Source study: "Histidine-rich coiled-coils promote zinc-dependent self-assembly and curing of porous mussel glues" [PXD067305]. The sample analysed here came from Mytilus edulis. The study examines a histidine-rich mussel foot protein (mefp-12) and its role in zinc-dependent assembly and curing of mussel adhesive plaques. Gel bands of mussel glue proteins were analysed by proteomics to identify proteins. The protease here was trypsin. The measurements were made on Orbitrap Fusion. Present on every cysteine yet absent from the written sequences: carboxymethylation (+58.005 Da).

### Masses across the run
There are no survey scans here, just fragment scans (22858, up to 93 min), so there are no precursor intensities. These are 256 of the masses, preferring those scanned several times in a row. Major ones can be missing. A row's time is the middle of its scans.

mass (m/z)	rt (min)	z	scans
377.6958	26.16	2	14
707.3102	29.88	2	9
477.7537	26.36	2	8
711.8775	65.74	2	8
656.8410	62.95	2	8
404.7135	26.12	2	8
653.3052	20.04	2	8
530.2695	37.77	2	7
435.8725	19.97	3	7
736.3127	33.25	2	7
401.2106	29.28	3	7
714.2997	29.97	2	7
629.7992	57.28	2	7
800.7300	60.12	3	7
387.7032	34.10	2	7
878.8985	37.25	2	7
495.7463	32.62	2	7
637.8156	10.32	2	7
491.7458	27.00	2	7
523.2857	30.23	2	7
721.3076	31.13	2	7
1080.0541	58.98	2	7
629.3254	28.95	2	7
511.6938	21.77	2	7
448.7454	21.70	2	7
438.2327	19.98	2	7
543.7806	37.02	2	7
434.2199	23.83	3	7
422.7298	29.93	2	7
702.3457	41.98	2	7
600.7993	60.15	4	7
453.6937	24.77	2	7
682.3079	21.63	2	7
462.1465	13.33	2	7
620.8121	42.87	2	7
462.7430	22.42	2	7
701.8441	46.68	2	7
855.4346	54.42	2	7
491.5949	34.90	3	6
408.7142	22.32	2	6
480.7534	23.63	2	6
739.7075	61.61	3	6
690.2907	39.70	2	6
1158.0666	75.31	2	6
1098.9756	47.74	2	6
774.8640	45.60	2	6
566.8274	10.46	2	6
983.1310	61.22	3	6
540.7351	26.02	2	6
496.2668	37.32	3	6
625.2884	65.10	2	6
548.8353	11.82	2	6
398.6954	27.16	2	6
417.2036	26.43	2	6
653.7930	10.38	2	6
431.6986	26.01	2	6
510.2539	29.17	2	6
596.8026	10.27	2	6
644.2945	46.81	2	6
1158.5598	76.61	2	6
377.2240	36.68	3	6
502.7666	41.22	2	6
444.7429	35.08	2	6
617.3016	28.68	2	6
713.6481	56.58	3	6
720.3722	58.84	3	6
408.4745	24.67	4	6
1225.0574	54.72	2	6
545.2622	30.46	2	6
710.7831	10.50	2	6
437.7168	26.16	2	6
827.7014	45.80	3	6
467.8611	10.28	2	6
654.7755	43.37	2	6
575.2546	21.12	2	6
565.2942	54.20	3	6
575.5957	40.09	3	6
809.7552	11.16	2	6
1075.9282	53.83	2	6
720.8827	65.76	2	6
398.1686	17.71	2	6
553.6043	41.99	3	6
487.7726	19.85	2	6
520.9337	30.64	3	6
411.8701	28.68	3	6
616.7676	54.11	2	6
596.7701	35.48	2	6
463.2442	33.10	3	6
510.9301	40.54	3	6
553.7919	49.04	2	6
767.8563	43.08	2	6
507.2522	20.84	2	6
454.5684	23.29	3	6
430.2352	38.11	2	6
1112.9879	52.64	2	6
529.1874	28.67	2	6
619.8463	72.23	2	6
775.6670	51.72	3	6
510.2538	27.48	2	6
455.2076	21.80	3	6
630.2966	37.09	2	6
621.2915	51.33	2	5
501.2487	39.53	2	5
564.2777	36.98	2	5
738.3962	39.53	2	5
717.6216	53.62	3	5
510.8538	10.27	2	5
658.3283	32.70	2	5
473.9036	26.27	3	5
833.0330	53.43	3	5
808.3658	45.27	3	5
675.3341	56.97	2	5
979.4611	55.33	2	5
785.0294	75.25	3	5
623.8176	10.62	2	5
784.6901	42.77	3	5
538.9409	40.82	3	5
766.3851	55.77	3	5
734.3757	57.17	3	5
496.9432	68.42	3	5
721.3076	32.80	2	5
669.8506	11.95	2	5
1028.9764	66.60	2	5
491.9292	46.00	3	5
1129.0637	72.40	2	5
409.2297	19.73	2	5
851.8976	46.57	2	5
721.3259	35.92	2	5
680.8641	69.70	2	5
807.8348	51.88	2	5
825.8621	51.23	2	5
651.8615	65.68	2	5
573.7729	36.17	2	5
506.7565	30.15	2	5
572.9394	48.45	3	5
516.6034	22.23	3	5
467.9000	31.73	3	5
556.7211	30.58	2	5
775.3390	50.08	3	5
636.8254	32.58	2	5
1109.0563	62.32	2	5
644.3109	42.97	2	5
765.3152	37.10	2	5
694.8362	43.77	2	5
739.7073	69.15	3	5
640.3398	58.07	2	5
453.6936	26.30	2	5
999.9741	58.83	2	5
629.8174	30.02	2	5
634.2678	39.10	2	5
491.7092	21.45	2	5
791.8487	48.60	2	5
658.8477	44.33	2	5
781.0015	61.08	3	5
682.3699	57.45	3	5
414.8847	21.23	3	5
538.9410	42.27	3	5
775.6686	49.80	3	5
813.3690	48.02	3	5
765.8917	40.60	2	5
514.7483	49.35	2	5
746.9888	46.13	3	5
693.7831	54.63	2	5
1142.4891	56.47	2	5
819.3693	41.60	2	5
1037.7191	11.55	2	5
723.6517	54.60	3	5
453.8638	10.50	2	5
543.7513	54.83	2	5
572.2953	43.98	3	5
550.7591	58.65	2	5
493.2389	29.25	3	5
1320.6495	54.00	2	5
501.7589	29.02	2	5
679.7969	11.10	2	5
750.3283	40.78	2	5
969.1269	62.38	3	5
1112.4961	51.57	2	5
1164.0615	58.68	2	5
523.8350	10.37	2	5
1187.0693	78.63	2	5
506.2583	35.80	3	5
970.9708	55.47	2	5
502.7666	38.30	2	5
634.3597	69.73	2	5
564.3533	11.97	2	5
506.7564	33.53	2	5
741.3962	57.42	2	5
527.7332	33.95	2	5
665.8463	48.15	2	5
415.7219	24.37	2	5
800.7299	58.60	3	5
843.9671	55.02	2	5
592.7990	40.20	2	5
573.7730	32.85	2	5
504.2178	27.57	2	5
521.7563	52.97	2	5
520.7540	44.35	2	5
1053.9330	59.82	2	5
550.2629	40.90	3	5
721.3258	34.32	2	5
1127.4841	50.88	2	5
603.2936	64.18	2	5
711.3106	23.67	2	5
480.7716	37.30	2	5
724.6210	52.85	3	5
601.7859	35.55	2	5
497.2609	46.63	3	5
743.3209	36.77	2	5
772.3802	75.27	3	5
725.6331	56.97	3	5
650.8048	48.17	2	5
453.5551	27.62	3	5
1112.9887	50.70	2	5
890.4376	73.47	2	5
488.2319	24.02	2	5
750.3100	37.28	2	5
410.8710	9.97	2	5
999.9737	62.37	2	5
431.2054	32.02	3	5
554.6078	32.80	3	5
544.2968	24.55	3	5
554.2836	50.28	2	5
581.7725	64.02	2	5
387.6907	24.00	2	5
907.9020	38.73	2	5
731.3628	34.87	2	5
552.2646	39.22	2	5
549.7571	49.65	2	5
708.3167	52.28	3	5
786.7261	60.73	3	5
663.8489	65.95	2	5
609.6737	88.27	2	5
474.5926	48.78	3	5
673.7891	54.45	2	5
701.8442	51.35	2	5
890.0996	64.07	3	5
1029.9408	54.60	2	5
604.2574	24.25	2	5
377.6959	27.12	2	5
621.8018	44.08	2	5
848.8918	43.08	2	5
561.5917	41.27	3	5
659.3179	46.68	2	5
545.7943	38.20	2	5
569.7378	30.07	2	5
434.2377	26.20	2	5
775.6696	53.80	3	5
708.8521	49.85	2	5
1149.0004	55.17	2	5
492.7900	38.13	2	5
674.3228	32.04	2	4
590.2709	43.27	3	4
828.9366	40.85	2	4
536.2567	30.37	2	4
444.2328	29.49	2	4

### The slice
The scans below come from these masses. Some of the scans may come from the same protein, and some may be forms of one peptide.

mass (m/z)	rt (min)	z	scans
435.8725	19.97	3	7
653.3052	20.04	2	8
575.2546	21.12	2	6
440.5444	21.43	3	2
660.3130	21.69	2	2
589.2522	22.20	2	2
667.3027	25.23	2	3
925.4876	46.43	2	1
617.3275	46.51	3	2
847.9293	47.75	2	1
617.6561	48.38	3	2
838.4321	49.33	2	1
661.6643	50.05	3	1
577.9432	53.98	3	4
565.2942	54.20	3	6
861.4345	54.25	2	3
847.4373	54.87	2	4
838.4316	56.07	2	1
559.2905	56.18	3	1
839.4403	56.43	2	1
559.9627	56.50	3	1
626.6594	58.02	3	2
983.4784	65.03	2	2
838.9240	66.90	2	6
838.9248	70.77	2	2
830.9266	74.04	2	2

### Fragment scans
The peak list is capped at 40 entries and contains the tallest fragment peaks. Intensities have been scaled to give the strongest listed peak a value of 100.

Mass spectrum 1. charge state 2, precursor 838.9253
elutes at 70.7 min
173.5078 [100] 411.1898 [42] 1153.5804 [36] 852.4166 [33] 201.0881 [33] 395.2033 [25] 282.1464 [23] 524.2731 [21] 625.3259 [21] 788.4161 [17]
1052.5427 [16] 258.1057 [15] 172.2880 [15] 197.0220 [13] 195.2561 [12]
Potential peptides: {"[Gln->pyro-Glu]-QVAELTSITDQLTM[Oxidation]K": "probable"}
Source protein: Paramyosin (MEDL_24660, A0A8S3RM96)
Labelled peaks: 395.2033 is y3; 852.4166 is y7; 1052.5427 is y9; 1153.5804 is y10; 282.1464 is b3; 411.1898 is b4; 524.2731 is b5; 625.3259 is b6; 788.4161 is y7-CH4SO; 201.0881 is int(AE)

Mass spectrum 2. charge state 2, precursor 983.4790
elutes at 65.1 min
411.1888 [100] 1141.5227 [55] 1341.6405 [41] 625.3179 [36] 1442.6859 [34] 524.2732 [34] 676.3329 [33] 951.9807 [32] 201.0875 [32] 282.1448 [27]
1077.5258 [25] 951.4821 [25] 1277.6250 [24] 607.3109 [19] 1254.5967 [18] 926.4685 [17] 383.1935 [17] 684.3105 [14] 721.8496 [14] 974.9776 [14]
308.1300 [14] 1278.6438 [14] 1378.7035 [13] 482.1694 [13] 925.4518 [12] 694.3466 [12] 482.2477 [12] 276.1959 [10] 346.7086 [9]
Compared with scan 1, the neutral mass is about 289.11 Da heavier. Shared peaks include that scan's b3, b4, b5 and b6. Shifted by that mass: scan 1's y3 to 684.3105 (y5 here), y7 to 1141.5227 (y9 here), y9 to 1341.6405 (y11 here), y10 to 1442.6859 (y12 here).
Potential peptides: {"[Gln->pyro-Glu]-QVAELTSITDQLTM[Oxidation]KCK": "confident"}
Source protein: Paramyosin (MEDL_24660, A0A8S3RM96)
Labelled peaks: 308.1300 is y2; 684.3105 is y5; 925.4518 is y7; 1141.5227 is y9; 1254.5967 is y10; 1341.6405 is y11; 1442.6859 is y12; 721.8496 is y12^2+; 282.1448 is b3; 411.1888 is b4; 524.2732 is b5; 625.3179 is b6; 1077.5258 is y9-CH4SO; 607.3109 is b6-H2O; 694.3466 is b7-H2O; 383.1935 is a4; 951.4821 is precursor-CH4SO^2+; 974.9776 is precursor-NH3^2+; 201.0875 is int(AE); 951.9807 is precursor-CH4SO^2+ 13C

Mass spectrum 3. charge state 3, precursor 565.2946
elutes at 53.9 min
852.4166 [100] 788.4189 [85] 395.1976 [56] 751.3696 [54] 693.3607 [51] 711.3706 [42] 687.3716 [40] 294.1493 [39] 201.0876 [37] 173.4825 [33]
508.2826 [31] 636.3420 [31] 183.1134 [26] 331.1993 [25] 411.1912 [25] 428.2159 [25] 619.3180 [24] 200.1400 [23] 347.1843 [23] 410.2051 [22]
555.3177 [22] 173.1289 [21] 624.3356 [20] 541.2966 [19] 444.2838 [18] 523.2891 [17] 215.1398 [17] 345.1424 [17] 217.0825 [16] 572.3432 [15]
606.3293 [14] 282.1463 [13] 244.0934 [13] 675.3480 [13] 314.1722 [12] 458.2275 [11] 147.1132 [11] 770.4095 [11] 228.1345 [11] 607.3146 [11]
Compared with scan 1, this peptide measures about 17.03 Da heavier. Shared peaks include scan 1's y3 and y7. Moved by the same mass: scan 1's b4 to 428.2159, b5 to 541.2966.
Potential peptides: {"QVAELTSITDQLTM[Oxidation]K": "confident"}
Source protein: Paramyosin (MEDL_24660, A0A8S3RM96)
Labelled peaks: 147.1132 is y1; 294.1493 is y2; 395.1976 is y3; 508.2826 is y4; 636.3420 is y5; 751.3696 is y6; 852.4166 is y7; 228.1345 is b2; 428.2159 is b4; 541.2966 is b5; 331.1993 is y3-CH4SO; 444.2838 is y4-CH4SO; 572.3432 is y5-CH4SO; 619.3180 is y5-NH3; 687.3716 is y6-CH4SO; 788.4189 is y7-CH4SO; 282.1463 is b3-NH3; 410.2051 is b4-H2O; 411.1912 is b4-NH3; 523.2891 is b5-H2O; 624.3356 is b6-H2O; 711.3706 is b7-H2O; 200.1400 is a2; 201.0876 is int(AE); 215.1398 is int(LT); 217.0825 is int(TD); 244.0934 is int(DQ); 314.1722 is int(AEL); 345.1424 is int(TDQ); 458.2275 is int(ITDQ)

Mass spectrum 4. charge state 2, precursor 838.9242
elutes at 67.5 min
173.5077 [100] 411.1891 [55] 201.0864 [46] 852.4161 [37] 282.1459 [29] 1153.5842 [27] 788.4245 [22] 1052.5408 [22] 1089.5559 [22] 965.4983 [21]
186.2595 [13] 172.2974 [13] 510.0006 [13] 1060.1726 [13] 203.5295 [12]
Same precursor as scan 1, but 3 min earlier. Recurring here: that scan's b3, b4, y7, y9 and y10.
Potential peptides: {"[Gln->pyro-Glu]-QVAELTSITDQLTM[Oxidation]K": "probable"}
Source protein: Paramyosin (MEDL_24660, A0A8S3RM96)
Labelled peaks: 852.4161 is y7; 965.4983 is y8; 1052.5408 is y9; 1153.5842 is y10; 282.1459 is b3; 411.1891 is b4; 201.0864 is int(AE)

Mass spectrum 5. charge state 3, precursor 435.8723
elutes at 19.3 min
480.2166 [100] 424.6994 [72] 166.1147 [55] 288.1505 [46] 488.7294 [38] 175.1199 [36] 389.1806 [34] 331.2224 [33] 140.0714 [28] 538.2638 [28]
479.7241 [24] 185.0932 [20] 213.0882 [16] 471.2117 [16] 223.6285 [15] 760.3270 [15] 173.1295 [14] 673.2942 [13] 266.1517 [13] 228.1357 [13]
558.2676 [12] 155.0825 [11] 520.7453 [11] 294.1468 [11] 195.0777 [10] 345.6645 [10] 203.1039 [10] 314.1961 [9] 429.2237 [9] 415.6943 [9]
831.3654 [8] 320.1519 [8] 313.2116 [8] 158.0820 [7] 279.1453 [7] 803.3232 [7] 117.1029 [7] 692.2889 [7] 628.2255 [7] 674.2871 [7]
Potential peptides: {"ETVQASDEDRR": "confident"}
Source protein: Paramyosin (MEDL_24660, A0A8S3RM96)
Labelled peaks: 175.1199 is y1; 331.2224 is y2; 166.1147 is y2^2+; 223.6285 is y3^2+; 288.1505 is y4^2+; 345.6645 is y5^2+; 389.1806 is y6^2+; 424.6994 is y7^2+; 488.7294 is y8^2+; 538.2638 is y9^2+; 313.2116 is y2-H2O; 314.1961 is y2-NH3; 429.2237 is y3-NH3; 558.2676 is y4-NH3; 279.1453 is y4-H2O^2+; 673.2942 is y5-NH3; 760.3270 is y6-NH3; 831.3654 is y7-NH3; 415.6943 is y7-H2O^2+; 479.7241 is y8-H2O^2+; 480.2166 is y8-NH3^2+; 213.0882 is b2-H2O; 203.1039 is a2; 228.1357 is int(VQ)

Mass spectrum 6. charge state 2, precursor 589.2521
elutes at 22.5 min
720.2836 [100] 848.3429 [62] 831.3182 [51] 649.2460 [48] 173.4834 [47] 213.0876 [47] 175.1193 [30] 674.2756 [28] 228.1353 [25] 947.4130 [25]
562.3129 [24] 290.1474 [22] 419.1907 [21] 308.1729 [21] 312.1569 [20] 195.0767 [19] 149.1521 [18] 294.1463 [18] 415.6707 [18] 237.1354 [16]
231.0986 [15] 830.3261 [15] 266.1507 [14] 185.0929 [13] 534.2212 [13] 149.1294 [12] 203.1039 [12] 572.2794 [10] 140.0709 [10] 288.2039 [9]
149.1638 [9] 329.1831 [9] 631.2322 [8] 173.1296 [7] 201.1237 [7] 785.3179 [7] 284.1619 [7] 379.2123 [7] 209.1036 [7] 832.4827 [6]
Potential peptides: {"ETVQAS[Formyl]DEDR": "probable"}
Source protein: Paramyosin (MEDL_24660, A0A8S3RM96)
Labelled peaks: 175.1193 is y1; 290.1474 is y2; 419.1907 is y3; 534.2212 is y4; 649.2460 is y5; 720.2836 is y6; 848.3429 is y7; 947.4130 is y8; 231.0986 is b2; 631.2322 is y5-H2O; 830.3261 is y7-H2O; 831.3182 is y7-NH3; 415.6707 is y7-H2O^2+; 213.0876 is b2-H2O; 312.1569 is b3-H2O; 203.1039 is a2; 173.1296 is int(TV-CO); 201.1237 is int(TV); 228.1353 is int(VQ); 329.1831 is int(TVQ)

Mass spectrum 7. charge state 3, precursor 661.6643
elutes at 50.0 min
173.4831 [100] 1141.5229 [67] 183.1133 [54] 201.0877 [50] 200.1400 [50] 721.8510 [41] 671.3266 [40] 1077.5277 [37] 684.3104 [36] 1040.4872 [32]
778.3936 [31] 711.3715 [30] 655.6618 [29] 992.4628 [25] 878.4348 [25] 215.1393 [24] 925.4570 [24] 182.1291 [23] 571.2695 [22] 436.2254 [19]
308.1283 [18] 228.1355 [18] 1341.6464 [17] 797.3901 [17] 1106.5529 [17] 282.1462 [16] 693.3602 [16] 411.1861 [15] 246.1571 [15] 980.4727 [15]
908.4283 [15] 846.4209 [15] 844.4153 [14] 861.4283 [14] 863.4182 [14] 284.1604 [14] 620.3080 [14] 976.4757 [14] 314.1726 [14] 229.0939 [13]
Relative to scan 2, this peptide measures about 17.03 Da heavier. The peaks in common include scan 2's y2, y5, y7, y9, y11 and y12^2+.
Potential peptides: {"QVAELTSITDQLTM[Oxidation]KCK": "confident"}
Source protein: Paramyosin (MEDL_24660, A0A8S3RM96)
Labelled peaks: 308.1283 is y2; 436.2254 is y3; 684.3104 is y5; 797.3901 is y6; 925.4570 is y7; 1040.4872 is y8; 1141.5229 is y9; 571.2695 is y9^2+; 1341.6464 is y11; 671.3266 is y11^2+; 721.8510 is y12^2+; 778.3936 is y13^2+; 878.4348 is y15^2+; 228.1355 is b2; 620.3080 is y5-CH4SO; 908.4283 is y7-NH3; 976.4757 is y8-CH4SO; 1077.5277 is y9-CH4SO; 282.1462 is b3-NH3; 411.1861 is b4-NH3; 711.3715 is b7-H2O; 200.1400 is a2; 655.6618 is precursor-H2O^3+; 201.0877 is int(AE); 215.1393 is int(LT); 314.1726 is int(AEL)

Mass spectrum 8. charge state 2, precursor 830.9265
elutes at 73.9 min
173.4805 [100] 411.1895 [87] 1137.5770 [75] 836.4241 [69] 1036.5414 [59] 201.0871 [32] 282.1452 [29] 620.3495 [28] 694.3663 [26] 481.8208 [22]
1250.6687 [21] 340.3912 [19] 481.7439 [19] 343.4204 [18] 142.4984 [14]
Against scan 4, the neutral mass is about 16.00 Da lighter. Shared peaks include scan 4's b3 and b4. Moved by the same mass: scan 4's y7 to 836.4241, y9 to 1036.5414, y10 to 1137.5770.
Potential peptides: {"[Gln->pyro-Glu]-QVAELTSITDQLTMK": "probable"}
Source protein: Paramyosin (MEDL_24660, A0A8S3RM96)
Labelled peaks: 620.3495 is y5; 836.4241 is y7; 1036.5414 is y9; 1137.5770 is y10; 1250.6687 is y11; 282.1452 is b3; 411.1895 is b4; 201.0871 is int(AE)

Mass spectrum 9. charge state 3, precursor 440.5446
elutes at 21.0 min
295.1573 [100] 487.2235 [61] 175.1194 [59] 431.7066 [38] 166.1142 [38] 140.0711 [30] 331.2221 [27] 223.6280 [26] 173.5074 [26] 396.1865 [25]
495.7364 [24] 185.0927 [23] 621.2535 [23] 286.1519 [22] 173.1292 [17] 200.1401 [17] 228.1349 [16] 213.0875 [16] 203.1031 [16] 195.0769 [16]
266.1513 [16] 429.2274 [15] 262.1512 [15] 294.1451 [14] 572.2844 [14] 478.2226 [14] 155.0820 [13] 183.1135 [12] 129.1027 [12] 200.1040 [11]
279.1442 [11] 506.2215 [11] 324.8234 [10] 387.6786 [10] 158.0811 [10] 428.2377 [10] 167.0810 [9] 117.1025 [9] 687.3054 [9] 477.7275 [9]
Relative to scan 5, this peptide measures about 14.02 Da heavier. The peaks in common include scan 5's y1, y2, y2^2+ and y3^2+. Shifted by that mass, divided by the ion's charge: that scan's y4^2+ to 295.1573, y6^2+ to 396.1865, y7^2+ to 431.7066, y8^2+ to 495.7364.
Potential peptides: {"ETVQASDE[Methyl]DRR": "likely", "ETVQASDED[Methyl]RR": "unlikely"}
Source protein: Paramyosin (MEDL_24660, A0A8S3RM96)
Labelled peaks for the first candidate: 175.1194 is y1; 331.2221 is y2; 166.1142 is y2^2+; 223.6280 is y3^2+; 295.1573 is y4^2+; 396.1865 is y6^2+; 431.7066 is y7^2+; 495.7364 is y8^2+; 428.2377 is y3-H2O; 572.2844 is y4-NH3; 286.1519 is y4-H2O^2+; 687.3054 is y5-NH3; 387.6786 is y6-NH3^2+; 487.2235 is y8-NH3^2+; 213.0875 is b2-H2O; 203.1031 is a2; 200.1040 is int(QA); 200.1401 is int(VQ-CO); 228.1349 is int(VQ)

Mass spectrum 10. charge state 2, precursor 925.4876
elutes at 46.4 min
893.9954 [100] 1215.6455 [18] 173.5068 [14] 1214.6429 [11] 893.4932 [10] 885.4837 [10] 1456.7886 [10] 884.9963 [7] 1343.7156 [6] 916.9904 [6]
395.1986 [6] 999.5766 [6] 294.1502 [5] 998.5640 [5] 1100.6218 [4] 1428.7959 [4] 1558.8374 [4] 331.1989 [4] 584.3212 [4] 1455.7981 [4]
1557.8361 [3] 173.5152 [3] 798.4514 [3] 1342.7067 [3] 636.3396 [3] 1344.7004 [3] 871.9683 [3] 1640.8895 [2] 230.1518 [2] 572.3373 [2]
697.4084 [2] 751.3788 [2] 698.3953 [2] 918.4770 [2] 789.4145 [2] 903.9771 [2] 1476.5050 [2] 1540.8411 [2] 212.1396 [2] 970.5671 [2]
Against scan 3, this peptide measures about 156.10 Da heavier. The peaks in common include scan 3's y2, y3, y5 and y6. Shifted by that mass: that scan's b4 to 584.3212 (b5 here), b5 to 697.4084 (b6 here).
Potential peptides: {"RQVAELTSITDQLTM[Oxidation]K": "confident"}
Source protein: Paramyosin (MEDL_24660, A0A8S3RM96)
Labelled peaks: 294.1502 is y2; 395.1986 is y3; 636.3396 is y5; 751.3788 is y6; 584.3212 is b5; 697.4084 is b6; 798.4514 is b7; 885.4837 is b8; 998.5640 is b9; 1214.6429 is b11; 1342.7067 is b12; 1455.7981 is b13; 230.1518 is y2-CH4SO; 331.1989 is y3-CH4SO; 893.4932 is precursor-CH4SO^2+; 916.9904 is precursor-NH3^2+

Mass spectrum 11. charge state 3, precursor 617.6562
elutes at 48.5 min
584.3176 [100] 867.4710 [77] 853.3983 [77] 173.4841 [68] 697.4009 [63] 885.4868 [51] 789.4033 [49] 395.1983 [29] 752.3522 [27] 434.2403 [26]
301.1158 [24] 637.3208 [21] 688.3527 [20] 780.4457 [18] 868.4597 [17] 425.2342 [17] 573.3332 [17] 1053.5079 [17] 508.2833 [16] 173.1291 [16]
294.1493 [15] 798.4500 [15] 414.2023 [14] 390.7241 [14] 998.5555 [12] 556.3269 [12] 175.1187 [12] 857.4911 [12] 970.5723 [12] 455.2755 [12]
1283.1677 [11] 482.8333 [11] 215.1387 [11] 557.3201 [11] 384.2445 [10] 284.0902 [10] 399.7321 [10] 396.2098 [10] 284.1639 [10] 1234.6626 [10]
Against scan 10, this peptide measures about 0.99 Da heavier. The peaks in common include that scan's b5, b6, b7, b8, b9, y2 and y3. Shifted by that mass: scan 10's y5 to 637.3208, y6 to 752.3522.
Potential peptides: {"RQVAELTSITDQ[Deamidated]LTM[Oxidation]K": "confident"}
Source protein: Paramyosin (MEDL_24660, A0A8S3RM96)
Labelled peaks: 294.1493 is y2; 395.1983 is y3; 508.2833 is y4; 637.3208 is y5; 752.3522 is y6; 853.3983 is y7; 1053.5079 is y9; 455.2755 is b4; 584.3176 is b5; 697.4009 is b6; 798.4500 is b7; 399.7321 is b7^2+; 885.4868 is b8; 998.5555 is b9; 688.3527 is y6-CH4SO; 789.4033 is y7-CH4SO; 780.4457 is b7-H2O; 390.7241 is b7-H2O^2+; 867.4710 is b8-H2O; 868.4597 is b8-NH3; 434.2403 is b8-H2O^2+; 857.4911 is a8; 970.5723 is a9; 215.1387 is int(LT)

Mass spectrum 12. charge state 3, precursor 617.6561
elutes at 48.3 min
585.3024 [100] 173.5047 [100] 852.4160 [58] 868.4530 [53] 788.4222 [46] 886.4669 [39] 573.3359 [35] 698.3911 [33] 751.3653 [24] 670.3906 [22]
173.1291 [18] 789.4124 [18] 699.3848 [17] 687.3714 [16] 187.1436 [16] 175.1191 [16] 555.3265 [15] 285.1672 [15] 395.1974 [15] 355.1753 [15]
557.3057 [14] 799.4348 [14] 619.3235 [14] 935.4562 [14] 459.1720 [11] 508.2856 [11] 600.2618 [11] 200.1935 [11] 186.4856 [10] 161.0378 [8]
Relative to scan 10, this peptide measures about 0.99 Da heavier. The peaks in common include that scan's y3 and y6. Shifted by that mass: scan 10's b5 to 585.3024, b6 to 698.3911, b7 to 799.4348, b8 to 886.4669.
Potential peptides: {"RQ[Deamidated]VAELTSITDQLTM[Oxidation]K": "likely"}
Source protein: Paramyosin (MEDL_24660, A0A8S3RM96), if the peptide is right
Labelled peaks: 395.1974 is y3; 508.2856 is y4; 751.3653 is y6; 852.4160 is y7; 585.3024 is b5; 698.3911 is b6; 799.4348 is b7; 886.4669 is b8; 687.3714 is y6-CH4SO; 788.4222 is y7-CH4SO; 868.4530 is b8-H2O; 557.3057 is a5; 670.3906 is a6

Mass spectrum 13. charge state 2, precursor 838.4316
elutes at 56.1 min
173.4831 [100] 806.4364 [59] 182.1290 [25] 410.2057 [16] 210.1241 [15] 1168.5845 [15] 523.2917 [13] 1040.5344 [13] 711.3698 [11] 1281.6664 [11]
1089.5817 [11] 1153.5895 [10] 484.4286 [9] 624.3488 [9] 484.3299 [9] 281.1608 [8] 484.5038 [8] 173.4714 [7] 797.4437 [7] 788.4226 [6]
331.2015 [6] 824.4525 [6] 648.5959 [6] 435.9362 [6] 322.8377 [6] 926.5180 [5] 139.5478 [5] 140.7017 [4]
Potential peptides: {"QVAE[Dehydrated]LTSITDQLTM[Oxidation]K": "possible", "QVAELTSITD[Dehydrated]QLTM[Oxidation]K": "unlikely", "QVAELTSITDQLT[Dehydrated]M[Oxidation]K": "unlikely"}
Source protein: Paramyosin (MEDL_24660, A0A8S3RM96), if the peptide is right
Labelled peaks for the first candidate: 1153.5895 is y10; 410.2057 is b4; 523.2917 is b5; 711.3698 is b7; 824.4525 is b8; 1040.5344 is b10; 1168.5845 is b11; 1281.6664 is b12; 331.2015 is y3-CH4SO; 788.4226 is y7-CH4SO; 1089.5817 is y10-CH4SO; 210.1241 is b2-H2O; 281.1608 is b3-H2O; 806.4364 is b8-H2O

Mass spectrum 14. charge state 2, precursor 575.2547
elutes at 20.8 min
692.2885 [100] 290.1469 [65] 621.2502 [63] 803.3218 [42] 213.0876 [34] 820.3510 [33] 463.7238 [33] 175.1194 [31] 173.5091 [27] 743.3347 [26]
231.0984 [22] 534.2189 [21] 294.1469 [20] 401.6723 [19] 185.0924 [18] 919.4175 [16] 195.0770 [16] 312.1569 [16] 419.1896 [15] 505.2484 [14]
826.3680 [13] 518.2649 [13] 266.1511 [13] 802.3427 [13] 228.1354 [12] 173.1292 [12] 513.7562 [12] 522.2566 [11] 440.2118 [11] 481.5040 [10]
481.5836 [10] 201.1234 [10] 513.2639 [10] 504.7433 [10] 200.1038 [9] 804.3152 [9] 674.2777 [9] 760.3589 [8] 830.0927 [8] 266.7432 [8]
Against scan 6, this peptide measures about 27.99 Da lighter. Recurring here: that scan's b2, y1, y2, y3 and y4. Shifted by that mass: that scan's y5 to 621.2502, y6 to 692.2885, y7 to 820.3510, y8 to 919.4175.
Potential peptides: {"ETVQASDEDR": "confident"}
Source protein: Paramyosin (MEDL_24660, A0A8S3RM96)
Labelled peaks: 175.1194 is y1; 290.1469 is y2; 419.1896 is y3; 534.2189 is y4; 621.2502 is y5; 692.2885 is y6; 820.3510 is y7; 919.4175 is y8; 231.0984 is b2; 674.2777 is y6-H2O; 802.3427 is y7-H2O; 803.3218 is y7-NH3; 401.6723 is y7-H2O^2+; 213.0876 is b2-H2O; 312.1569 is b3-H2O; 440.2118 is b4-H2O; 173.1292 is int(TV-CO); 200.1038 is int(QA); 201.1234 is int(TV); 228.1354 is int(VQ)

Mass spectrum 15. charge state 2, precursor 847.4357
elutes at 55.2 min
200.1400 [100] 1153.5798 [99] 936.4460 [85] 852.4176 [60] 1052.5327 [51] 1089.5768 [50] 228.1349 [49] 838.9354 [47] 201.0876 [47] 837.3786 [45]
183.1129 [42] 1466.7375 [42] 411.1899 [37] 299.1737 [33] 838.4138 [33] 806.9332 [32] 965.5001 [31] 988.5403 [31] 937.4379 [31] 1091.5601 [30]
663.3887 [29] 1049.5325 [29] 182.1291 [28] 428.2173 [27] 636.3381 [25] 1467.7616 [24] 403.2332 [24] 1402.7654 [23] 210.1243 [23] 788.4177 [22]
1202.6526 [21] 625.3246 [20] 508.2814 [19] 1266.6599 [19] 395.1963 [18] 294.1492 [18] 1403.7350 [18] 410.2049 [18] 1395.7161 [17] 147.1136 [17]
The same neutral mass as scan 3, in a different charge state. Recurring here: scan 3's b2, b4, y1, y2, y3, y4, y5 and y7.
Potential peptides: {"QVAELTSITDQLTM[Oxidation]K": "confident"}
Source protein: Paramyosin (MEDL_24660, A0A8S3RM96)
Labelled peaks: 147.1136 is y1; 294.1492 is y2; 395.1963 is y3; 508.2814 is y4; 636.3381 is y5; 852.4176 is y7; 965.5001 is y8; 1052.5327 is y9; 1153.5798 is y10; 1266.6599 is y11; 1395.7161 is y12; 1466.7375 is y13; 228.1349 is b2; 299.1737 is b3; 428.2173 is b4; 788.4177 is y7-CH4SO; 988.5403 is y9-CH4SO; 1089.5768 is y10-CH4SO; 210.1243 is b2-H2O; 410.2049 is b4-H2O; 411.1899 is b4-NH3; 625.3246 is b6-NH3; 200.1400 is a2; 838.9354 is precursor-NH3^2+; 201.0876 is int(AE)

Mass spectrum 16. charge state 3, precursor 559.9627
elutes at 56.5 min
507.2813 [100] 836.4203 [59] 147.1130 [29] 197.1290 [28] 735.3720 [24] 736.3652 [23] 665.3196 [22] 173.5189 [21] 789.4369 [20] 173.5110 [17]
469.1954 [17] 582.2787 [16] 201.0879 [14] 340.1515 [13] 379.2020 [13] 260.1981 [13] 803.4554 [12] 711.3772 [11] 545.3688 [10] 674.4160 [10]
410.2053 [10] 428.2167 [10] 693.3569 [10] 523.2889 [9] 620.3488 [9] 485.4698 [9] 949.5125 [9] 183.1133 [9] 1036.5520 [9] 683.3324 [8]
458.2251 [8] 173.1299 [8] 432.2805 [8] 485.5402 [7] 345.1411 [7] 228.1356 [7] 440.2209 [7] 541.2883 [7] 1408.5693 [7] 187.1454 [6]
Relative to scan 15, the neutral mass is about 15.99 Da lighter. The peaks in common include scan 15's b2, b4 and y1. Shifted by that mass: scan 15's y3 to 379.2020, y5 to 620.3488, y7 to 836.4203, y8 to 949.5125, y9 to 1036.5520.
Potential peptides: {"QVAELTSITDQLTMK": "confident"}
Source protein: Paramyosin (MEDL_24660, A0A8S3RM96)
Labelled peaks: 147.1130 is y1; 379.2020 is y3; 620.3488 is y5; 735.3720 is y6; 836.4203 is y7; 949.5125 is y8; 1036.5520 is y9; 228.1356 is b2; 428.2167 is b4; 410.2053 is b4-H2O; 523.2889 is b5-H2O; 711.3772 is b7-H2O; 345.1411 is int(TDQ); 458.2251 is int(ITDQ)

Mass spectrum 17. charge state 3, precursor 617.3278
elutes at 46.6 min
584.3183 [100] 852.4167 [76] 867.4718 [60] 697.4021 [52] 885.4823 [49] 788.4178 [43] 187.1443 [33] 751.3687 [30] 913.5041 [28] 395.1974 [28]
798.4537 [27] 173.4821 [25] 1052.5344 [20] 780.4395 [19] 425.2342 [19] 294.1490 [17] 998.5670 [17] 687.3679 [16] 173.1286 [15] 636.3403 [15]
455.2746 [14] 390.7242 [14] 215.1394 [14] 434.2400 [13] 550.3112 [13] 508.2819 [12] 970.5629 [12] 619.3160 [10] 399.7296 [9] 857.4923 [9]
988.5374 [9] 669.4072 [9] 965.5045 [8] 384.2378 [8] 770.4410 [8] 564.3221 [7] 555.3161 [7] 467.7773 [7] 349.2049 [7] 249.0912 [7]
Same neutral mass as scan 10, in a different charge state and at about the same time. Recurring here: scan 10's b6, b7, b8, b9, y2, y3, y5 and y6.
Potential peptides: {"RQVAELTSITDQLTM[Oxidation]K": "confident"}
Source protein: Paramyosin (MEDL_24660, A0A8S3RM96)
Labelled peaks: 294.1490 is y2; 395.1974 is y3; 508.2819 is y4; 636.3403 is y5; 751.3687 is y6; 852.4167 is y7; 965.5045 is y8; 1052.5344 is y9; 384.2378 is b3; 455.2746 is b4; 584.3183 is b5; 697.4021 is b6; 349.2049 is b6^2+; 798.4537 is b7; 399.7296 is b7^2+; 885.4823 is b8; 998.5670 is b9; 550.3112 is b10^2+; 619.3160 is y5-NH3; 687.3679 is y6-CH4SO; 788.4178 is y7-CH4SO; 988.5374 is y9-CH4SO; 780.4395 is b7-H2O; 390.7242 is b7-H2O^2+; 867.4718 is b8-H2O; 434.2400 is b8-H2O^2+; 669.4072 is a6; 857.4923 is a8; 187.1443 is int(LT-CO); 215.1394 is int(LT); 249.0912 is int(TM[Oxidation])

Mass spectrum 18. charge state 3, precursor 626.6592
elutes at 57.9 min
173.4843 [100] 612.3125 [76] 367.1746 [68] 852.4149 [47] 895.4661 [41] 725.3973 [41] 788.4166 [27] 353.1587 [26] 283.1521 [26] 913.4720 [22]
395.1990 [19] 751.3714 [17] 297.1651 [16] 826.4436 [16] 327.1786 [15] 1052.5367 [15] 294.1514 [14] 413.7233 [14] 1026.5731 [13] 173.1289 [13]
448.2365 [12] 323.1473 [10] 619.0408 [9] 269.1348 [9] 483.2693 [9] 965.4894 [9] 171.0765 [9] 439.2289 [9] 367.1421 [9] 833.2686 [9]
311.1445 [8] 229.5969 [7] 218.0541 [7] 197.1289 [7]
Relative to scan 17, the neutral mass is about 27.99 Da heavier. Shared peaks include that scan's y2, y3, y6, y7, y8 and y9. Shifted by that mass, divided by the ion's charge: that scan's b4 to 483.2693, b5 to 612.3125, b6 to 725.3973, b7 to 826.4436, b7^2+ to 413.7233.
Potential peptides: {"[Formyl]-RQVAELTSITDQLTM[Oxidation]K": "likely"}
Source protein: Paramyosin (MEDL_24660, A0A8S3RM96), if the peptide is right
Labelled peaks: 294.1514 is y2; 395.1990 is y3; 751.3714 is y6; 852.4149 is y7; 965.4894 is y8; 1052.5367 is y9; 483.2693 is b4; 612.3125 is b5; 725.3973 is b6; 826.4436 is b7; 413.7233 is b7^2+; 913.4720 is b8; 1026.5731 is b9; 367.1746 is y6-H2O^2+; 788.4166 is y7-CH4SO; 895.4661 is b8-H2O; 448.2365 is b8-H2O^2+

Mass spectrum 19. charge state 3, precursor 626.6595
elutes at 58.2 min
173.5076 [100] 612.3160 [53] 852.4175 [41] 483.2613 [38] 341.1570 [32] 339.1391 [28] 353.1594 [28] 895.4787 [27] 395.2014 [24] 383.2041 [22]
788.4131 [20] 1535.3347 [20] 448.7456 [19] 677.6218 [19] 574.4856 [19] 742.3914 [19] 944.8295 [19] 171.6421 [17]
Potential peptides: {"[Formyl]-RQVAELTSITDQLTM[Oxidation]K": "unlikely"}
Source protein: Paramyosin (MEDL_24660, A0A8S3RM96), if the peptide is right
Labelled peaks: 395.2014 is y3; 852.4175 is y7; 483.2613 is b4; 612.3160 is b5; 742.3914 is b13^2+; 895.4787 is b8-H2O

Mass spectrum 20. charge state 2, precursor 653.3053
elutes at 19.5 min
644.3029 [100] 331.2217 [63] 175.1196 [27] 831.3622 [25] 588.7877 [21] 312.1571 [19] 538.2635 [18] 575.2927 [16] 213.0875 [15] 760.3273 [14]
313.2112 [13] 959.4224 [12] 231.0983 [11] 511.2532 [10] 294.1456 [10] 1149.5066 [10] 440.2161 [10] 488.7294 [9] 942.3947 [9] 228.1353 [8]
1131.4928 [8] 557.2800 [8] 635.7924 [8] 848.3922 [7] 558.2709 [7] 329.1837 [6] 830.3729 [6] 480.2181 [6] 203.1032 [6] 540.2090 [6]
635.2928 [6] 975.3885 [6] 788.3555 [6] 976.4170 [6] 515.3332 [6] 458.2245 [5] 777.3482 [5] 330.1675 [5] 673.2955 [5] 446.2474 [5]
The same neutral mass as scan 5, in a different charge state and at about the same time. The peaks in common include scan 5's y1, y2, y8^2+ and y9^2+.
Potential peptides: {"ETVQASDEDRR": "confident"}
Source protein: Paramyosin (MEDL_24660, A0A8S3RM96)
Labelled peaks: 175.1196 is y1; 331.2217 is y2; 446.2474 is y3; 575.2927 is y4; 777.3482 is y6; 848.3922 is y7; 488.7294 is y8^2+; 538.2635 is y9^2+; 588.7877 is y10^2+; 231.0983 is b2; 330.1675 is b3; 458.2245 is b4; 975.3885 is b9; 1131.4928 is b10; 313.2112 is y2-H2O; 557.2800 is y4-H2O; 558.2709 is y4-NH3; 673.2955 is y5-NH3; 760.3273 is y6-NH3; 830.3729 is y7-H2O; 831.3622 is y7-NH3; 959.4224 is y8-NH3; 480.2181 is y8-NH3^2+; 213.0875 is b2-H2O; 312.1571 is b3-H2O; 440.2161 is b4-H2O; 511.2532 is b5-H2O; 203.1032 is a2; 644.3029 is precursor-H2O^2+; 228.1353 is int(VQ); 329.1837 is int(TVQ)

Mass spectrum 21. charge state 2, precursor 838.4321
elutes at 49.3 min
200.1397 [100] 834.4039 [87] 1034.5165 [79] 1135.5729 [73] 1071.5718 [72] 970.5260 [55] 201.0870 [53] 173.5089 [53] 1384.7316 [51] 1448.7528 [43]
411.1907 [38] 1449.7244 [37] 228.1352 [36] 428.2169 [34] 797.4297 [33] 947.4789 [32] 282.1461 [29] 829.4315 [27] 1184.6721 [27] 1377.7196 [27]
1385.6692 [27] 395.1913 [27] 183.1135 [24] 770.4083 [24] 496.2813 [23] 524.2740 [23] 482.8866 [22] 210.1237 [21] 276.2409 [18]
Relative to scan 15, this peptide measures about 18.01 Da lighter. Recurring here: that scan's b2, b4 and y3. Moved by the same mass: that scan's y7 to 834.4039, y8 to 947.4789, y9 to 1034.5165, y10 to 1135.5729, y12 to 1377.7196.
Potential peptides: {"QVAELTSITD[Dehydrated]QLTM[Oxidation]K": "likely", "QVAELTSIT[Dehydrated]DQLTM[Oxidation]K": "unlikely"}
Source protein: Paramyosin (MEDL_24660, A0A8S3RM96)
Labelled peaks for the first candidate: 395.1913 is y3; 834.4039 is y7; 947.4789 is y8; 1034.5165 is y9; 1135.5729 is y10; 1377.7196 is y12; 1448.7528 is y13; 228.1352 is b2; 428.2169 is b4; 770.4083 is y7-CH4SO; 970.5260 is y9-CH4SO; 1071.5718 is y10-CH4SO; 1384.7316 is y13-CH4SO; 210.1237 is b2-H2O; 282.1461 is b3-NH3; 411.1907 is b4-NH3; 524.2740 is b5-NH3; 200.1397 is a2; 829.4315 is precursor-H2O^2+; 201.0870 is int(AE)

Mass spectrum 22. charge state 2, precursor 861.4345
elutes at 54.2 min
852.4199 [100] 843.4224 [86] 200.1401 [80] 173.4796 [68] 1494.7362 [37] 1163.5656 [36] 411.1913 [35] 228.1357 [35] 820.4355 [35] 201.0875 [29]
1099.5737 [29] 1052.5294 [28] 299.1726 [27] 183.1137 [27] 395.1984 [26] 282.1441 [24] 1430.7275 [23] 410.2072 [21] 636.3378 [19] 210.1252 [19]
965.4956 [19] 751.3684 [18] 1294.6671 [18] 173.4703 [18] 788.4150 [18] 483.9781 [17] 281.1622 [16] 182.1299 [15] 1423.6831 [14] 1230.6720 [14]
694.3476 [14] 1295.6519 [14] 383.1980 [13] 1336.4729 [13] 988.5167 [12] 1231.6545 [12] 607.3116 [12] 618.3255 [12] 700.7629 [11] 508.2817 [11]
Compared with scan 3, the neutral mass is about 27.99 Da heavier. The peaks in common include that scan's b2, y3, y4, y5, y6 and y7.
Potential peptides: {"QVAELT[Formyl]SITDQLTM[Oxidation]K": "probable"}
Source protein: Paramyosin (MEDL_24660, A0A8S3RM96)
Labelled peaks: 395.1984 is y3; 508.2817 is y4; 636.3378 is y5; 751.3684 is y6; 852.4199 is y7; 965.4956 is y8; 1052.5294 is y9; 1294.6671 is y11; 1423.6831 is y12; 1494.7362 is y13; 228.1357 is b2; 299.1726 is b3; 618.3255 is y5-H2O; 1163.5656 is y10-H2O; 788.4150 is y14-H2O^2+; 210.1252 is b2-H2O; 281.1622 is b3-H2O; 282.1441 is b3-NH3; 410.2072 is b4-H2O; 411.1913 is b4-NH3; 200.1401 is a2; 201.0875 is int(AE)

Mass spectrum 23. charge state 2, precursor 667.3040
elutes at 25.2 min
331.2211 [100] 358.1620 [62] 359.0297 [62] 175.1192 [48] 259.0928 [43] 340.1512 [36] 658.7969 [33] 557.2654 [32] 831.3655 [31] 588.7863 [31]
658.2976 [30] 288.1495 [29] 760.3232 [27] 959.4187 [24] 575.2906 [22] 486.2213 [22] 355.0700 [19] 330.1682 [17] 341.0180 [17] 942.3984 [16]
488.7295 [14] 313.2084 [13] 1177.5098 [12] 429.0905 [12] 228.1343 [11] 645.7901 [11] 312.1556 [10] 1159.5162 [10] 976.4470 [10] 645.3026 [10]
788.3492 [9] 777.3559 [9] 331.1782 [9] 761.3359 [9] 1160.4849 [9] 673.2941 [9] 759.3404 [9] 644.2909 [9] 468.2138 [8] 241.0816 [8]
Against scan 20, this peptide measures about 28.00 Da heavier. Shared peaks include that scan's y1, y2, y4, y6, y8^2+ and y10^2+. Moved by the same mass: scan 20's b2 to 259.0928, b3 to 358.1620, b4 to 486.2213.
Potential peptides: {"[Formyl]-ETVQASDEDRR": "probable"}
Source protein: Paramyosin (MEDL_24660, A0A8S3RM96)
Labelled peaks: 175.1192 is y1; 331.2211 is y2; 575.2906 is y4; 777.3559 is y6; 976.4470 is y8; 488.7295 is y8^2+; 588.7863 is y10^2+; 259.0928 is b2; 358.1620 is b3; 486.2213 is b4; 644.2909 is b6; 313.2084 is y2-H2O; 673.2941 is y5-NH3; 759.3404 is y6-H2O; 760.3232 is y6-NH3; 831.3655 is y7-NH3; 959.4187 is y8-NH3; 241.0816 is b2-H2O; 340.1512 is b3-H2O; 468.2138 is b4-H2O; 330.1682 is a3; 658.2976 is precursor-H2O^2+; 658.7969 is precursor-NH3^2+; 228.1343 is int(VQ)

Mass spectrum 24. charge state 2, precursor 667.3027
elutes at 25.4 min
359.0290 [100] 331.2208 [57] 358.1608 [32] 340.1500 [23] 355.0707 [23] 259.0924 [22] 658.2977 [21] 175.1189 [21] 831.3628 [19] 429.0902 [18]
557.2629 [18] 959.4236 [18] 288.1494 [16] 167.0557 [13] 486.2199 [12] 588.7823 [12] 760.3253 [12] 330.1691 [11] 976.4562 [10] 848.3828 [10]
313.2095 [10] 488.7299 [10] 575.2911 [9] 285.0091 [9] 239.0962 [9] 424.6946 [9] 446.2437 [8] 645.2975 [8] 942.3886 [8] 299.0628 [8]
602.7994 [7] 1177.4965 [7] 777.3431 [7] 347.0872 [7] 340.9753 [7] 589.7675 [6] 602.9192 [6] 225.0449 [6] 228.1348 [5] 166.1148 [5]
Same precursor as scan 23 and at about the same time. The peaks in common include scan 23's b4, y1, y2, y4, y6, y8, y8^2+ and y10^2+.
Potential peptides: {"[Formyl]-ETVQASDEDRR": "probable"}
Source protein: Paramyosin (MEDL_24660, A0A8S3RM96)
Labelled peaks: 175.1189 is y1; 331.2208 is y2; 446.2437 is y3; 575.2911 is y4; 777.3431 is y6; 848.3828 is y7; 424.6946 is y7^2+; 976.4562 is y8; 488.7299 is y8^2+; 588.7823 is y10^2+; 259.0924 is b2; 358.1608 is b3; 486.2199 is b4; 557.2629 is b5; 313.2095 is y2-H2O; 760.3253 is y6-NH3; 831.3628 is y7-NH3; 959.4236 is y8-NH3; 340.1500 is b3-H2O; 330.1691 is a3; 658.2977 is precursor-H2O^2+; 228.1348 is int(VQ)

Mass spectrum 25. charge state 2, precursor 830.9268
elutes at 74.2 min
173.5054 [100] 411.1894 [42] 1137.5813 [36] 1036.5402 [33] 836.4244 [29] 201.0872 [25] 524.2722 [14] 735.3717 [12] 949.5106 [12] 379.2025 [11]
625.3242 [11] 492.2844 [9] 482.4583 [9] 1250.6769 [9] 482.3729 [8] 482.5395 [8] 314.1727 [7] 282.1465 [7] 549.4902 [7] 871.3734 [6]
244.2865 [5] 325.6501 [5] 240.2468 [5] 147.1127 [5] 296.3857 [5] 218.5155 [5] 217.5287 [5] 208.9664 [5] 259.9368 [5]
The same precursor as scan 8 and at about the same time. The peaks in common include that scan's b3, b4, y7, y9, y10 and y11.
Potential peptides: {"[Gln->pyro-Glu]-QVAELTSITDQLTMK": "confident"}
Source protein: Paramyosin (MEDL_24660, A0A8S3RM96)
Labelled peaks: 147.1127 is y1; 379.2025 is y3; 492.2844 is y4; 735.3717 is y6; 836.4244 is y7; 949.5106 is y8; 1036.5402 is y9; 1137.5813 is y10; 1250.6769 is y11; 282.1465 is b3; 411.1894 is b4; 524.2722 is b5; 625.3242 is b6; 201.0872 is int(AE); 314.1727 is int(AEL)

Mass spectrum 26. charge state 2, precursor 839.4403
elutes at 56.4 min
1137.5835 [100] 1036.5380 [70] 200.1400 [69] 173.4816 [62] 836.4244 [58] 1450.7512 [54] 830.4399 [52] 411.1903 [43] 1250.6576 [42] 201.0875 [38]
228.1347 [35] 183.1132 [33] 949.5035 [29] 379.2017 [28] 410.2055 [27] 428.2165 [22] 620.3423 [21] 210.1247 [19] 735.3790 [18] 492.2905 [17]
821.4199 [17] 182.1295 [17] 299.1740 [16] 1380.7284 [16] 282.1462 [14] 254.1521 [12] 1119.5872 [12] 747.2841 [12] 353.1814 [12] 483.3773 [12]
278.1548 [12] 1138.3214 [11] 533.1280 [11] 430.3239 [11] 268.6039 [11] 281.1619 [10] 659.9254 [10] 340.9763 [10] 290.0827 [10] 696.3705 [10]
Same neutral mass as scan 16, in a different charge state and at about the same time. Recurring here: scan 16's b2, b4, y3, y5, y6, y7, y8 and y9.
Potential peptides: {"QVAELTSITDQLTMK": "confident"}
Source protein: Paramyosin (MEDL_24660, A0A8S3RM96)
Labelled peaks: 278.1548 is y2; 379.2017 is y3; 492.2905 is y4; 620.3423 is y5; 735.3790 is y6; 836.4244 is y7; 949.5035 is y8; 1036.5380 is y9; 1137.5835 is y10; 1250.6576 is y11; 1450.7512 is y13; 228.1347 is b2; 299.1740 is b3; 428.2165 is b4; 1119.5872 is y10-H2O; 210.1247 is b2-H2O; 281.1619 is b3-H2O; 282.1462 is b3-NH3; 410.2055 is b4-H2O; 411.1903 is b4-NH3; 200.1400 is a2; 830.4399 is precursor-H2O^2+; 201.0875 is int(AE)

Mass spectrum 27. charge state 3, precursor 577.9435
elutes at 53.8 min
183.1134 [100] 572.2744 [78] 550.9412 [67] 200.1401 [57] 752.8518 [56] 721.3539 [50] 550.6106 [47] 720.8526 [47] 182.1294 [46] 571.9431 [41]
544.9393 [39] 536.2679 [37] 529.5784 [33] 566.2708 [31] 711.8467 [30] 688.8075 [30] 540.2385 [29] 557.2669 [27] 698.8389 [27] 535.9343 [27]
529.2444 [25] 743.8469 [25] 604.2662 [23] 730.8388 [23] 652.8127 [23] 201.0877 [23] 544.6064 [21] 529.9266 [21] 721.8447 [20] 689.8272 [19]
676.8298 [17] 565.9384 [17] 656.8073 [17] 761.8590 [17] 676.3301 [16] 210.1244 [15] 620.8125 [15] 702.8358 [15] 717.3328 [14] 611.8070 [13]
Potential peptides: unknown

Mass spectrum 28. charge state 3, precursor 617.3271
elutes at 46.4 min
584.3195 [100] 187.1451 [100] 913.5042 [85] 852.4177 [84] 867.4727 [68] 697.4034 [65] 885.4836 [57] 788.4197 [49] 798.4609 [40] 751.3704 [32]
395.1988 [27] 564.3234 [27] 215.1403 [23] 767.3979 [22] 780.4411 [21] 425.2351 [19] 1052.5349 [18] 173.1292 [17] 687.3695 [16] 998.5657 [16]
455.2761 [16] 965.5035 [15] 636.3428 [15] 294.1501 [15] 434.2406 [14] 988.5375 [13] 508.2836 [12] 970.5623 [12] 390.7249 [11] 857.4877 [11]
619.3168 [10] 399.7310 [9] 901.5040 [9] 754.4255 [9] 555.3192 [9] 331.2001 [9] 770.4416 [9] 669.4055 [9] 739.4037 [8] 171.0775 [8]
Same neutral mass as scan 10, at another charge and at about the same time. Recurring here: that scan's b5, b6, b8, b9, y2, y3, y5 and y6.
Potential peptides: {"RQVAELTSITDQLTM[Oxidation]K": "confident"}
Source protein: Paramyosin (MEDL_24660, A0A8S3RM96)
Labelled peaks: 294.1501 is y2; 395.1988 is y3; 508.2836 is y4; 636.3428 is y5; 751.3704 is y6; 852.4177 is y7; 965.5035 is y8; 1052.5349 is y9; 455.2761 is b4; 584.3195 is b5; 697.4034 is b6; 399.7310 is b7^2+; 885.4836 is b8; 998.5657 is b9; 331.2001 is y3-CH4SO; 619.3168 is y5-NH3; 687.3695 is y6-CH4SO; 788.4197 is y7-CH4SO; 901.5040 is y8-CH4SO; 988.5375 is y9-CH4SO; 780.4411 is b7-H2O; 390.7249 is b7-H2O^2+; 867.4727 is b8-H2O; 434.2406 is b8-H2O^2+; 669.4055 is a6; 857.4877 is a8; 187.1451 is int(LT-CO); 215.1403 is int(LT)

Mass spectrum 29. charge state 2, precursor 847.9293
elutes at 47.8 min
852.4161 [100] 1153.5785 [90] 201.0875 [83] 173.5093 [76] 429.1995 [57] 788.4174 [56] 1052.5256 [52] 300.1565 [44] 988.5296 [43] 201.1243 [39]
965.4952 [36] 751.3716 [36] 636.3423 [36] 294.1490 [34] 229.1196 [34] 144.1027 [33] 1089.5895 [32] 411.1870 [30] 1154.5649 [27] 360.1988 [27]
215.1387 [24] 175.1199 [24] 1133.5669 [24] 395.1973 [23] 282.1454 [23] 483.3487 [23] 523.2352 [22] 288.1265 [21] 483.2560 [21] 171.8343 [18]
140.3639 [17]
Against scan 3, this peptide measures about 0.98 Da heavier. The peaks in common include scan 3's y2, y3, y5, y6 and y7. Shifted by that mass: that scan's b2 to 229.1196, b4 to 429.1995.
Potential peptides: {"Q[Deamidated]VAELTSITDQLTM[Oxidation]K": "confident"}
Source protein: Paramyosin (MEDL_24660, A0A8S3RM96)
Labelled peaks: 294.1490 is y2; 395.1973 is y3; 636.3423 is y5; 751.3716 is y6; 852.4161 is y7; 965.4952 is y8; 483.2560 is y8^2+; 1052.5256 is y9; 1153.5785 is y10; 229.1196 is b2; 300.1565 is b3; 429.1995 is b4; 788.4174 is y7-CH4SO; 988.5296 is y9-CH4SO; 1089.5895 is y10-CH4SO; 282.1454 is b3-H2O; 411.1870 is b4-H2O; 201.1243 is a2; 201.0875 is int(AE); 215.1387 is int(LT)

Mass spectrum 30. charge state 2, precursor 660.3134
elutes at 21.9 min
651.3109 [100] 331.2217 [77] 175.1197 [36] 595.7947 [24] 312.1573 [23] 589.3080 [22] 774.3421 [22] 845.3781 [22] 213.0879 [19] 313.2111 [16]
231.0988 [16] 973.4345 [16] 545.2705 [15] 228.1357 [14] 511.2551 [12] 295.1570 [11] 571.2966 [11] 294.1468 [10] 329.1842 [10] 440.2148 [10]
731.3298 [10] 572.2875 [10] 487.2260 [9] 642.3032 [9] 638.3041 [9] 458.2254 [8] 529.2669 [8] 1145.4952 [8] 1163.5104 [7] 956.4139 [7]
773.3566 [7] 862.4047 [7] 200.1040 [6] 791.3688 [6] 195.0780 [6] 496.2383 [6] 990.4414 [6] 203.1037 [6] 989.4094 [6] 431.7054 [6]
Against scan 20, this peptide measures about 14.02 Da heavier. The peaks in common include scan 20's b2, b4, y1 and y2. Shifted by that mass, divided by the ion's charge: that scan's b9 to 989.4094, y4 to 589.3080, y6 to 791.3688, y7 to 862.4047, y9^2+ to 545.2705.
Potential peptides: {"ETVQASDE[Methyl]DRR": "likely", "ETVQASDED[Methyl]RR": "unlikely"}
Source protein: Paramyosin (MEDL_24660, A0A8S3RM96)
Labelled peaks for the first candidate: 175.1197 is y1; 331.2217 is y2; 589.3080 is y4; 791.3688 is y6; 862.4047 is y7; 431.7054 is y7^2+; 545.2705 is y9^2+; 595.7947 is y10^2+; 231.0988 is b2; 458.2254 is b4; 529.2669 is b5; 731.3298 is b7; 989.4094 is b9; 313.2111 is y2-H2O; 571.2966 is y4-H2O; 572.2875 is y4-NH3; 773.3566 is y6-H2O; 774.3421 is y6-NH3; 845.3781 is y7-NH3; 973.4345 is y8-NH3; 487.2260 is y8-NH3^2+; 213.0879 is b2-H2O; 312.1573 is b3-H2O; 440.2148 is b4-H2O; 511.2551 is b5-H2O; 203.1037 is a2; 651.3109 is precursor-H2O^2+; 200.1040 is int(QA); 228.1357 is int(VQ); 329.1842 is int(TVQ)

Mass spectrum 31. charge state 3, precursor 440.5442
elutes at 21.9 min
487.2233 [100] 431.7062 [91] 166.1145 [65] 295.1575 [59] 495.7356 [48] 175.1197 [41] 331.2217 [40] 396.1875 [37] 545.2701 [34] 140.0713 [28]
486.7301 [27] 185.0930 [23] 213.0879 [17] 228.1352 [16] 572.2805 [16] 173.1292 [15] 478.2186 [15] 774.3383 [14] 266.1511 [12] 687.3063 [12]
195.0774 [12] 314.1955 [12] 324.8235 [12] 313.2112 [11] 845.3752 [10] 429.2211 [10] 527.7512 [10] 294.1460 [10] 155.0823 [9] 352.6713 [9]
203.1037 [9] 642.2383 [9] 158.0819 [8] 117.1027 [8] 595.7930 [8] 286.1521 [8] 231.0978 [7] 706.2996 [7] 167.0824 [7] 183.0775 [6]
Relative to scan 20, the neutral mass is about 14.01 Da heavier. Shared peaks include scan 20's b2, y1 and y2. Shifted by that mass, divided by the ion's charge: scan 20's y8^2+ to 495.7356, y9^2+ to 545.2701, y10^2+ to 595.7930.
Potential peptides: {"ETVQASDE[Methyl]DRR": "probable", "ETVQASDED[Methyl]RR": "unlikely"}
Source protein: Paramyosin (MEDL_24660, A0A8S3RM96)
Labelled peaks for the first candidate: 175.1197 is y1; 331.2217 is y2; 166.1145 is y2^2+; 295.1575 is y4^2+; 352.6713 is y5^2+; 396.1875 is y6^2+; 431.7062 is y7^2+; 495.7356 is y8^2+; 545.2701 is y9^2+; 595.7930 is y10^2+; 231.0978 is b2; 313.2112 is y2-H2O; 314.1955 is y2-NH3; 429.2211 is y3-NH3; 572.2805 is y4-NH3; 286.1521 is y4-H2O^2+; 687.3063 is y5-NH3; 774.3383 is y6-NH3; 845.3752 is y7-NH3; 486.7301 is y8-H2O^2+; 487.2233 is y8-NH3^2+; 213.0879 is b2-H2O; 203.1037 is a2; 228.1352 is int(VQ)

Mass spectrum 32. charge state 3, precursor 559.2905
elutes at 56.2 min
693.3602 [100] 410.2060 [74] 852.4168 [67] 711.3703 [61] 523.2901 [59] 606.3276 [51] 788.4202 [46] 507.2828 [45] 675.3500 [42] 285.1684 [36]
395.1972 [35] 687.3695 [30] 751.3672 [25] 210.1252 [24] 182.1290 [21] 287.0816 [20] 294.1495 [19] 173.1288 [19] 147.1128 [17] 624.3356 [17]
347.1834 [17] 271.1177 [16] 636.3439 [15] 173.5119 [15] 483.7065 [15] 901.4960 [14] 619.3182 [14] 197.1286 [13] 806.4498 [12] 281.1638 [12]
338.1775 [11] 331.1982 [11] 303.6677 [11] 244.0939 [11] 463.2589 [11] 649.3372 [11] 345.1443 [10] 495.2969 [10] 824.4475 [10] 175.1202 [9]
Potential peptides: {"QVAE[Dehydrated]LTSITDQLTM[Oxidation]K": "possible", "QVAELT[Dehydrated]SITDQLTM[Oxidation]K": "unlikely", "QVAELTS[Dehydrated]ITDQLTM[Oxidation]K": "unlikely"}
Source protein: Paramyosin (MEDL_24660, A0A8S3RM96)
Labelled peaks for the first candidate: 147.1128 is y1; 294.1495 is y2; 395.1972 is y3; 636.3439 is y5; 751.3672 is y6; 852.4168 is y7; 410.2060 is b4; 523.2901 is b5; 624.3356 is b6; 711.3703 is b7; 824.4475 is b8; 331.1982 is y3-CH4SO; 619.3182 is y5-NH3; 687.3695 is y6-CH4SO; 788.4202 is y7-CH4SO; 210.1252 is b2-H2O; 281.1638 is b3-H2O; 606.3276 is b6-H2O; 693.3602 is b7-H2O; 806.4498 is b8-H2O; 495.2969 is a5; 244.0939 is int(DQ); 345.1443 is int(TDQ)

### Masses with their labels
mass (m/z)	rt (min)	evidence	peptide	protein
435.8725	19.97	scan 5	ETVQASDEDRR	Paramyosin (A0A8S3RM96)
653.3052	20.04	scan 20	ETVQASDEDRR	Paramyosin (A0A8S3RM96)
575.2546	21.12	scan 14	ETVQASDEDR	Paramyosin (A0A8S3RM96)
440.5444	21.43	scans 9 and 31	ETVQASDE[Methyl]DRR (site uncertain)	Paramyosin (A0A8S3RM96)
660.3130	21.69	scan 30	ETVQASDE[Methyl]DRR (site uncertain)	Paramyosin (A0A8S3RM96)
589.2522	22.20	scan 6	ETVQAS[Formyl]DEDR	Paramyosin (A0A8S3RM96)
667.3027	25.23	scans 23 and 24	[Formyl]-ETVQASDEDRR	Paramyosin (A0A8S3RM96)
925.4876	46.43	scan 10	RQVAELTSITDQLTM[Oxidation]K	Paramyosin (A0A8S3RM96)
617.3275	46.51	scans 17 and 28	RQVAELTSITDQLTM[Oxidation]K	Paramyosin (A0A8S3RM96)
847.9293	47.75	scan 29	Q[Deamidated]VAELTSITDQLTM[Oxidation]K	Paramyosin (A0A8S3RM96)
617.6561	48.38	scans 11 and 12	RQVAELTSITDQ[Deamidated]LTM[Oxidation]K	Paramyosin (A0A8S3RM96)
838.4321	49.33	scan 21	QVAELTSITD[Dehydrated]QLTM[Oxidation]K (site uncertain)	Paramyosin (A0A8S3RM96)
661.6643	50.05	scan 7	QVAELTSITDQLTM[Oxidation]KCK	Paramyosin (A0A8S3RM96)
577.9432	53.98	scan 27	no label	-
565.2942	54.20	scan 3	QVAELTSITDQLTM[Oxidation]K	Paramyosin (A0A8S3RM96)
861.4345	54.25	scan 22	QVAELT[Formyl]SITDQLTM[Oxidation]K	Paramyosin (A0A8S3RM96)
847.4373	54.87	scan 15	QVAELTSITDQLTM[Oxidation]K	Paramyosin (A0A8S3RM96)
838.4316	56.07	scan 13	QVAE[Dehydrated]LTSITDQLTM[Oxidation]K (only a guess)	Paramyosin (A0A8S3RM96), if the peptide is right
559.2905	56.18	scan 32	QVAE[Dehydrated]LTSITDQLTM[Oxidation]K (site uncertain)	Paramyosin (A0A8S3RM96)
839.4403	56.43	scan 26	QVAELTSITDQLTMK	Paramyosin (A0A8S3RM96)
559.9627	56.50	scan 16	QVAELTSITDQLTMK	Paramyosin (A0A8S3RM96)
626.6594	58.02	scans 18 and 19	[Formyl]-RQVAELTSITDQLTM[Oxidation]K (uncertain)	Paramyosin (A0A8S3RM96), if the peptide is right
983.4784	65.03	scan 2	[Gln->pyro-Glu]-QVAELTSITDQLTM[Oxidation]KCK	Paramyosin (A0A8S3RM96)
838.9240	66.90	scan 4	[Gln->pyro-Glu]-QVAELTSITDQLTM[Oxidation]K	Paramyosin (A0A8S3RM96)
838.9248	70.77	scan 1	[Gln->pyro-Glu]-QVAELTSITDQLTM[Oxidation]K	Paramyosin (A0A8S3RM96)
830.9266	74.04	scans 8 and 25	[Gln->pyro-Glu]-QVAELTSITDQLTMK	Paramyosin (A0A8S3RM96)

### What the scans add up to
- Scans 1, 2, 3, 4, 5, 6, 7, 8, 9, 10, 11, 14, 15, 16, 17, 20, 21, 22, 23, 24, 25, 26, 28, 29, 30, 31 and 32: 5 peptides of Paramyosin (MEDL_24660, A0A8S3RM96). These scans cover residues 776-803 of its 869 residues. Scans 12, 13, 18 and 19 may belong here too.